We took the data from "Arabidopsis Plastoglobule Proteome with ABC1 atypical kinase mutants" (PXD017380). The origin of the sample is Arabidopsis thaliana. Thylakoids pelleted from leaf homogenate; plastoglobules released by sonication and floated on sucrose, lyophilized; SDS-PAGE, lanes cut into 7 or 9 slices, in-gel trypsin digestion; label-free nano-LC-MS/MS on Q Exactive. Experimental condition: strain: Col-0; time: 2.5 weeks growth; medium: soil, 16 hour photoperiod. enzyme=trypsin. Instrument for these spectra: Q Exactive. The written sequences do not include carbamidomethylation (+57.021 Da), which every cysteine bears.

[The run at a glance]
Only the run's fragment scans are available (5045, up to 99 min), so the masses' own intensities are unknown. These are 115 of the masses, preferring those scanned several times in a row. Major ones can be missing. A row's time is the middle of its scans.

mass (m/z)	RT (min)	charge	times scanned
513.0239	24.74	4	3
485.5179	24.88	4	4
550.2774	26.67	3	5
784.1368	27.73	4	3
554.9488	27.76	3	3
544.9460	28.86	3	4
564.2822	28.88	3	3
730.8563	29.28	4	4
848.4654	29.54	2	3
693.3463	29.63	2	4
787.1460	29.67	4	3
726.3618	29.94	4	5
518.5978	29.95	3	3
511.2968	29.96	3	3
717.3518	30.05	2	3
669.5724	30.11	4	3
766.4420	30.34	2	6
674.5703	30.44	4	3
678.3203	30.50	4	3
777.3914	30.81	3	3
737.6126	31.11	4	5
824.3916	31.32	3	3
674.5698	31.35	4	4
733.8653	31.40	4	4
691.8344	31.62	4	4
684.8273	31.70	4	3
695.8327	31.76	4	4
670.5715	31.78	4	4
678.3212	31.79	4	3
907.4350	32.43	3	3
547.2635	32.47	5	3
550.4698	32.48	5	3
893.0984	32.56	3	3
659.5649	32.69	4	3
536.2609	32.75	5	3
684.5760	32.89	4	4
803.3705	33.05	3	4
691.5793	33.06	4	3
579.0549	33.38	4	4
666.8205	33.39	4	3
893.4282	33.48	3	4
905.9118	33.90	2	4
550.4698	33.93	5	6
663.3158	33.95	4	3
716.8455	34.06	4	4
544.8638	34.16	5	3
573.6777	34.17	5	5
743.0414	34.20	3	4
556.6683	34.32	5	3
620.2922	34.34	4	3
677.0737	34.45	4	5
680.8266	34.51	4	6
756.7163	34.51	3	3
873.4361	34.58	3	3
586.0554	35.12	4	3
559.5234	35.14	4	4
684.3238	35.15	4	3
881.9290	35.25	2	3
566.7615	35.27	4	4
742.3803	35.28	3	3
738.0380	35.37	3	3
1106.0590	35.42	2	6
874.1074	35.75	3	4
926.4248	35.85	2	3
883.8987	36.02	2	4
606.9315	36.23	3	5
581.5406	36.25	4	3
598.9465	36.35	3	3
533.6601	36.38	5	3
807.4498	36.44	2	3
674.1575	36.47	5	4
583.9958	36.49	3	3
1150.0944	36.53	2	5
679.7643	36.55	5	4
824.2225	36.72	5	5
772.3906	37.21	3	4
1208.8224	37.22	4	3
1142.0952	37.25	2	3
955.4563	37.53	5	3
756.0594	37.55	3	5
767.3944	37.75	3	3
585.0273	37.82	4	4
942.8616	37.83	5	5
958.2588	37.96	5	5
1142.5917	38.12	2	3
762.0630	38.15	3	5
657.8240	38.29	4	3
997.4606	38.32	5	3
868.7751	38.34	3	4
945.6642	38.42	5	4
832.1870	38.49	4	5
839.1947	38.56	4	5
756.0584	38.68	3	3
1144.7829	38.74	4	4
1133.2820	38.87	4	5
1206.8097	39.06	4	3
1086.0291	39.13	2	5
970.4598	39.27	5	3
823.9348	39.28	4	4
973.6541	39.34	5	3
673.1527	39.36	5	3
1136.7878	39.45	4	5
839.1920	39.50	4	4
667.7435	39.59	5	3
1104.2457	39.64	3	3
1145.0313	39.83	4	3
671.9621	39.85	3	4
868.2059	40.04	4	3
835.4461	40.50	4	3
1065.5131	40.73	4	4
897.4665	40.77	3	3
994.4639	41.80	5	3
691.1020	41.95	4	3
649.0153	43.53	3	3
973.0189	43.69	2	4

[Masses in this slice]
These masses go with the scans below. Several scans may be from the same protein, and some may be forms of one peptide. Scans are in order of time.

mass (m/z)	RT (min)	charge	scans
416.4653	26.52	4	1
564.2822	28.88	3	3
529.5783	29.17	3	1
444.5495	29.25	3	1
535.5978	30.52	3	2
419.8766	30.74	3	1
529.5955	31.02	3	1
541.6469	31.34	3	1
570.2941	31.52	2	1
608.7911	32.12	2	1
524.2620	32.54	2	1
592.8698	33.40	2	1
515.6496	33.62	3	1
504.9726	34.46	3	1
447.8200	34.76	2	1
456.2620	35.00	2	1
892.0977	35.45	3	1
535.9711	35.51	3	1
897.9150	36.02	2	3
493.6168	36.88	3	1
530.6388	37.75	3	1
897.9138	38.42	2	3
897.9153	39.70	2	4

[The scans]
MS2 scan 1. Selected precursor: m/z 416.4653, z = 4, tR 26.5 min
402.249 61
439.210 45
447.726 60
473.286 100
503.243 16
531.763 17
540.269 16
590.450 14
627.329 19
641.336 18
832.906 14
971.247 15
Ion assignments: y3 402.249; y4 473.286; b5 627.329; b7 2+ 439.210; b8 2+ 503.243; b9 2+ 531.763; y6-NH3 641.336
Peptide: DKFHVSYQGQALNR (highly likely)
Protein: ACT domain-containing protein ACR12 (ACR12, Q9LZ23)

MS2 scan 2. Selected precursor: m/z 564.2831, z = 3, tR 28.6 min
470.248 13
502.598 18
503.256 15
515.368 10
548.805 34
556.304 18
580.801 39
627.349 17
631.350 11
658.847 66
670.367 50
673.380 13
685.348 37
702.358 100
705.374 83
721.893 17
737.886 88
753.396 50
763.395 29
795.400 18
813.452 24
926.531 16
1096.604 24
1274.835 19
Ion assignments: y4 556.304; y5 685.348; y6 813.452; y7 926.531; y9 2+ 580.801; y11 2+ 658.847; y12 2+ 702.358; y13 2+ 737.886; y14 2+ 795.400; y9-CH4SO 1096.604; y9-CH4SO 2+ 548.805; y12-CH4SO 2+ 670.367; y14-CH4SO 2+ 763.395
Peptide: TDASGVSM(+15.99)LKEHLMR (almost certain)
Protein: Nucleic acid-binding, OB-fold-like protein (F24G16.250, Q9M1X8)

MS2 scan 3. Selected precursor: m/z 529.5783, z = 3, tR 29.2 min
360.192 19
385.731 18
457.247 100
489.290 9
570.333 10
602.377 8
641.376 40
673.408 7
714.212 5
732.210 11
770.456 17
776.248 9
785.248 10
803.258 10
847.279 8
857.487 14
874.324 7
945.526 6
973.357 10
Ion assignments: none
Peptide: none found

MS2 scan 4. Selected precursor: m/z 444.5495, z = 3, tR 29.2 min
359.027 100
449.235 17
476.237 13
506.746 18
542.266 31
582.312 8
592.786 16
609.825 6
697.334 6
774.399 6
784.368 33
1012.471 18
Ion assignments: y4 582.312; y5 697.334; y6 784.368; y7 2+ 449.235; y8 1012.471; y8 2+ 506.746; y9 2+ 542.266; y10 2+ 592.786
Peptide: FTADLSDKFCK (almost certain)
Protein: 6-phosphogluconolactonase 3, chloroplastic (PGL3, Q84WW2)

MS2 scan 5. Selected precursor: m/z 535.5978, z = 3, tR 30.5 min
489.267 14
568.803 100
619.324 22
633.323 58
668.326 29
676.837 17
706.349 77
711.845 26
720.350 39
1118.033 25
Ion assignments: b9 2+ 568.803; b10 2+ 633.323; b11 2+ 676.837; b12 2+ 720.350; b11-NH3 2+ 668.326; b12-NH3 2+ 711.845
Peptide: YFLRRPSTDESSF (highly likely)
Protein: ACT domain-containing protein ACR11 (ACR11, Q9FZ47)

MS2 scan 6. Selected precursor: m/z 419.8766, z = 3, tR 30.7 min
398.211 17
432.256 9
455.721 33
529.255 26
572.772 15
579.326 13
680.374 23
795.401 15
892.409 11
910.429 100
Ion assignments: y3 432.256; y4 579.326; y5 680.374; y6 795.401; y6 2+ 398.211; y7 910.429; y7 2+ 455.721; y8 2+ 529.255; y9 2+ 572.772; y7-H2O 892.409
Peptide: ISFN(+0.98)DTFKER (almost certain)
Protein: CBBY-like protein (CBBY, Q94K71)

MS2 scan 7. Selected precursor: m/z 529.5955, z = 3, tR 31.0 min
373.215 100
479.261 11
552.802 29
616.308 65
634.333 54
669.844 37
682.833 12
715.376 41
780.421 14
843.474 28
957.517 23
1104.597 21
Ion assignments: y3 373.215; y5 616.308; y6 715.376; y7 843.474; y8 957.517; y8 2+ 479.261; y9 1104.597; y9 2+ 552.802; y10 2+ 634.333; y11 2+ 669.844
Peptide: M(+15.99)TAYFNKVGWPEK (almost certain)
Protein: CBBY-like protein (CBBY, Q94K71)

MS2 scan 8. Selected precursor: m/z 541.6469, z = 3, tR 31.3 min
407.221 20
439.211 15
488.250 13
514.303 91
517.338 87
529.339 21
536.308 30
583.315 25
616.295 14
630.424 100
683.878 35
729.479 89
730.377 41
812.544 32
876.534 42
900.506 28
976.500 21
Ion assignments: y4 517.338; y5 630.424; y6 729.479; y7 876.534; y11 2+ 683.878; b5-NH3 583.315; b6-NH3 730.377; b7-NH3 2+ 439.211; b8-NH3 976.500; b8-H2O 2+ 488.250
Peptide: QKTELFM(+15.99)VLIEKK (highly likely)
Protein: CBBY-like protein (CBBY, Q94K71)

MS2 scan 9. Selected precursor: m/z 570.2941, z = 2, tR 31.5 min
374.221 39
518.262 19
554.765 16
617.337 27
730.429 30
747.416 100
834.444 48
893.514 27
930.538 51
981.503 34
Ion assignments: y7 747.416; y8 834.444; y9 981.503; y10-NH3 2+ 518.262
Peptide: SAFSPTASMLK (highly likely)
Protein: Red chlorophyll catabolite reductase, chloroplastic (RCCR, Q8LDU4)

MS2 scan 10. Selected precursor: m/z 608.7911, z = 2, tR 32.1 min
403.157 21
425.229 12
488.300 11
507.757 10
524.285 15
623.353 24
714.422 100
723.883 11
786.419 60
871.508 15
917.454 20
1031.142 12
Ion assignments: y4 524.285; y5 623.353; y6 786.419; y7 917.454; y8 2+ 507.757
Peptide: SDPMYVVYSR (almost certain)
Protein: Methyltransferase type 11 domain-containing protein (At4g29590, A0A178UTX2)

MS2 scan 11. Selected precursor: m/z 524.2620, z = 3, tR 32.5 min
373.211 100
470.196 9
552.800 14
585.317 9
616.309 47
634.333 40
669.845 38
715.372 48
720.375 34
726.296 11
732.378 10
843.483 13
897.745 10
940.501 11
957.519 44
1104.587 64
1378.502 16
Relative to scan 7, this peptide measures about 16.00 Da lighter. Recurring here: that scan's y5, y6, y7, y8, y9, y9 2+, y10 2+ and y11 2+.
Ion assignments: y3 373.211; y5 616.309; y6 715.372; y7 843.483; y8 957.519; y9 1104.587; y9 2+ 552.800; y10 2+ 634.333; y11 2+ 669.845; y12 2+ 720.375; y8-NH3 940.501
Peptide: MTAYFNKVGWPEK (almost certain)
Protein: CBBY-like protein (CBBY, Q94K71)

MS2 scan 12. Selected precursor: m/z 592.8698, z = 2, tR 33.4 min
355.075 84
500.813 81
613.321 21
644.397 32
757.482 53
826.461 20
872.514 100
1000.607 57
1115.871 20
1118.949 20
Ion assignments: y6 644.397; y7 757.482; y8 872.514; y9 1000.607; y9 2+ 500.813; b8 826.461
Peptide: ALKDLGLDVIK (almost certain)
Protein: ACT domain-containing protein ACR12 (ACR12, Q9LZ23)

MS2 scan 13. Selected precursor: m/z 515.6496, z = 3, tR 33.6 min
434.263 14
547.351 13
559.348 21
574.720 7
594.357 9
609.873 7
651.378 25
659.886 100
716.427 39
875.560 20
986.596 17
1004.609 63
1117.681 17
Ion assignments: y4 434.263; y5 547.351; y8 875.560; y9 1004.609; y10 1117.681; y10 2+ 559.348; y12 2+ 659.886; y13 2+ 716.427; y9-H2O 986.596; y11-NH3 2+ 594.357; y12-NH3 2+ 651.378
Peptide: LLNSIESKIILSSK (almost certain)
Protein: Probable plastid-lipid-associated protein 13, chloroplastic (PAP13, Q8S9M1)

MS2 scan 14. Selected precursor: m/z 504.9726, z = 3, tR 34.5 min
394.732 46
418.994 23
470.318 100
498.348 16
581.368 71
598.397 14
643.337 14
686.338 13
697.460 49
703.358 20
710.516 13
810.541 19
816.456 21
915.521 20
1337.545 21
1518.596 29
Ion assignments: y5 598.397; y6 697.460; y7 810.541; b5 703.358; b6 816.456; b7 915.521; y5-NH3 581.368; b5-NH3 686.338
Peptide: KKMWELVQPLLK (highly likely)
Protein: Nucleic acid-binding, OB-fold-like protein (F24G16.250, Q9M1X8)

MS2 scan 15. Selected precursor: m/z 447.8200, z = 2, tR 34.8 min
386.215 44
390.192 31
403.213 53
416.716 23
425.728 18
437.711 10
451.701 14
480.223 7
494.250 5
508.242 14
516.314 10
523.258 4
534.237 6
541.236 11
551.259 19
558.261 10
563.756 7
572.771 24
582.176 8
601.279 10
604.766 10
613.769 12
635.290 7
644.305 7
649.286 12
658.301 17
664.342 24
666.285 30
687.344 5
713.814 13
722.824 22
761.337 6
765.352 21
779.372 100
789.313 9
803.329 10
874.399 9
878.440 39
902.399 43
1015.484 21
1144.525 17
Ion assignments: none
Peptide: not identified

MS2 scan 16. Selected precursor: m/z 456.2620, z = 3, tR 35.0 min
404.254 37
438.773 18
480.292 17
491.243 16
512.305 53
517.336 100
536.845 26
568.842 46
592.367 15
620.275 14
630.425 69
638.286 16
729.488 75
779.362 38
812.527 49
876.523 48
Compared with scan 8, this peptide measures about 256.15 Da lighter. Recurring here: that scan's y4, y5, y6 and y7.
Ion assignments: y3 404.254; y4 517.336; y5 630.425; y6 729.488; y7 876.523; y7 2+ 438.773; y8 2+ 512.305; y9 2+ 568.842; b4 491.243; b5 638.286; y7-CH4SO 812.527; y9-CH4SO 2+ 536.845; b5-H2O 620.275
Peptide: TELFM(+15.99)VLIEKK (almost certain)
Protein: CBBY-like protein (CBBY, Q94K71)

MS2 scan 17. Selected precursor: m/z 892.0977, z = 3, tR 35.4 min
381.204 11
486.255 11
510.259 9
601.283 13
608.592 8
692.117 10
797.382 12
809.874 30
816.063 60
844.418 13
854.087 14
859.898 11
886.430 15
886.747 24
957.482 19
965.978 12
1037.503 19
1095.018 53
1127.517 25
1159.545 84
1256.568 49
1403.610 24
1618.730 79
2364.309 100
Ion assignments: y4 510.259; y7 797.382; y10 1127.517; y11 1256.568; y12 1403.610; y14 1618.730; y14 2+ 809.874; y19 2+ 1037.503; y20 2+ 1095.018; y21 2+ 1159.545; y22 3+ 816.063; b4 486.255; b5 601.283; b8 844.418; b9 957.482; precursor-NH3 3+ 886.430
Peptide: DLKEDGSVLVTNFESDKSAEEYAK (highly likely)
Protein: 1-(5-phosphoribosyl)-5-[(5-phosphoribosylamino)methylideneamino] imidazole-4-carboxamide isomerase HISN3, chloroplastic (HISN3, O82782)

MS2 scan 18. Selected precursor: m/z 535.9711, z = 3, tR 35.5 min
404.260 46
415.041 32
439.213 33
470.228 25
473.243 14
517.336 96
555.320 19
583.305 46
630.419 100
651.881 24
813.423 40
Ion assignments: y4 517.336; y5 630.419; b4 470.228; b5 583.305; b7 2+ 439.213
Peptide: (-17.03)-QKTELFM(+15.99)VLIEKK (highly likely)
Protein: CBBY-like protein (CBBY, Q94K71)

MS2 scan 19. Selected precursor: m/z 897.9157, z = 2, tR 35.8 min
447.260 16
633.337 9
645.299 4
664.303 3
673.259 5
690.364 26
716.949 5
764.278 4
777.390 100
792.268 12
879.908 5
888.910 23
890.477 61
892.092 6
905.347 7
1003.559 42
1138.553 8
Ion assignments: none
Peptide: not identified

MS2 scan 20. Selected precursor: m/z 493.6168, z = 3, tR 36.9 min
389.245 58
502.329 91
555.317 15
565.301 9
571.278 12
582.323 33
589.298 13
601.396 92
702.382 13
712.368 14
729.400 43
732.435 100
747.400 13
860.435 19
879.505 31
Ion assignments: y3 389.245; y4 502.329; y5 601.396; y6 732.435; y7 879.505; b6 747.400; b5-H2O 582.323; b6-H2O 729.400; b7-H2O 860.435
Peptide: QKTELFMVLIEK (highly likely)
Protein: CBBY-like protein (CBBY, Q94K71)

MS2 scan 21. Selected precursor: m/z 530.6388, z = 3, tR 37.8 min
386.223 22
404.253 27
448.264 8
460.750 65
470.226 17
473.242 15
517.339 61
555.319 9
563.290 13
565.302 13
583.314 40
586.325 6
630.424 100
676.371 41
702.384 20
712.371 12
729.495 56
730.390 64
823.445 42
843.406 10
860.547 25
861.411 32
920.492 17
Compared with scan 18, the neutral mass is about 16.00 Da lighter. Recurring here: that scan's b4, b5, y4 and y5.
Ion assignments: y3 404.253; y4 517.339; y5 630.424; y6 729.495; y7 860.547; b4 470.226; b5 583.314; b6 730.390; b5-H2O 565.302; b6-H2O 712.371; b7-H2O 843.406; a5 555.319; a6 702.384
Peptide: (-17.03)-QKTELFMVLIEKK (almost certain)
Protein: CBBY-like protein (CBBY, Q94K71)

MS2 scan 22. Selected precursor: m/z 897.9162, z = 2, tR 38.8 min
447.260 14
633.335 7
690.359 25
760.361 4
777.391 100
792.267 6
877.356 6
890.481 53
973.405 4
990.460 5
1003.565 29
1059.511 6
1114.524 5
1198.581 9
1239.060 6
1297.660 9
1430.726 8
Ion assignments: none
Peptide: no confident match

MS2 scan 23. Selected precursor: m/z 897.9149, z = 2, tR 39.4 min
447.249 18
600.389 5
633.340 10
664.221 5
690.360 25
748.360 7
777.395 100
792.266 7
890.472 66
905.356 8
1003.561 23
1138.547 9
Ion assignments: none
Peptide: unknown

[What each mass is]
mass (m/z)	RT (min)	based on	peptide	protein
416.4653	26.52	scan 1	DKFHVSYQGQALNR	ACR12
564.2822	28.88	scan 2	TDASGVSM(+15.99)LKEHLMR	F24G16.250
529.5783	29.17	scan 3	not assigned	-
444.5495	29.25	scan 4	FTADLSDKFCK	PGL3
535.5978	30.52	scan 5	YFLRRPSTDESSF	ACR11
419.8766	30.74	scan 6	ISFN(+0.98)DTFKER	CBBY
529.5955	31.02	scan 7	M(+15.99)TAYFNKVGWPEK	CBBY
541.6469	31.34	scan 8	QKTELFM(+15.99)VLIEKK	CBBY
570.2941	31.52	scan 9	SAFSPTASMLK	RCCR
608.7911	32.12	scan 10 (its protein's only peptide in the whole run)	SDPMYVVYSR	Methyltransferase type 11 domain-containing protein (A0A178UTX2) (rests on one peptide)
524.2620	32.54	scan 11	MTAYFNKVGWPEK	CBBY
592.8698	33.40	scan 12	ALKDLGLDVIK	ACR12
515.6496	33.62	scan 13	LLNSIESKIILSSK	PAP13
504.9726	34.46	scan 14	KKMWELVQPLLK	F24G16.250
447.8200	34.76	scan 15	not assigned	-
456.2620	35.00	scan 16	TELFM(+15.99)VLIEKK	CBBY
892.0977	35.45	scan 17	DLKEDGSVLVTNFESDKSAEEYAK	HISN3
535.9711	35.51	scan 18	(-17.03)-QKTELFM(+15.99)VLIEKK	CBBY
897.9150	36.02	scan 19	not assigned	-
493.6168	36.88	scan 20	QKTELFMVLIEK	CBBY
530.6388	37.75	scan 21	(-17.03)-QKTELFMVLIEKK	CBBY
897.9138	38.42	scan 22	not assigned	-
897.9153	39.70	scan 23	not assigned	-

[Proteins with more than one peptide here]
- Scans 1 and 12: 2 peptides of ACT domain-containing protein ACR12 (ACR12, Q9LZ23). These scans cover residues 127-137 and 264-277 of its 301 residues.
- Scans 2 and 14: 2 peptides of Nucleic acid-binding, OB-fold-like protein (F24G16.250, Q9M1X8). These scans cover residues 230-256 of its 273 residues.
- Scans 6, 7, 8, 11, 16, 18, 20 and 21: 5 peptides of CBBY-like protein (CBBY, Q94K71). These scans cover residues 97-106, 130-142 and 160-172 of its 319 residues.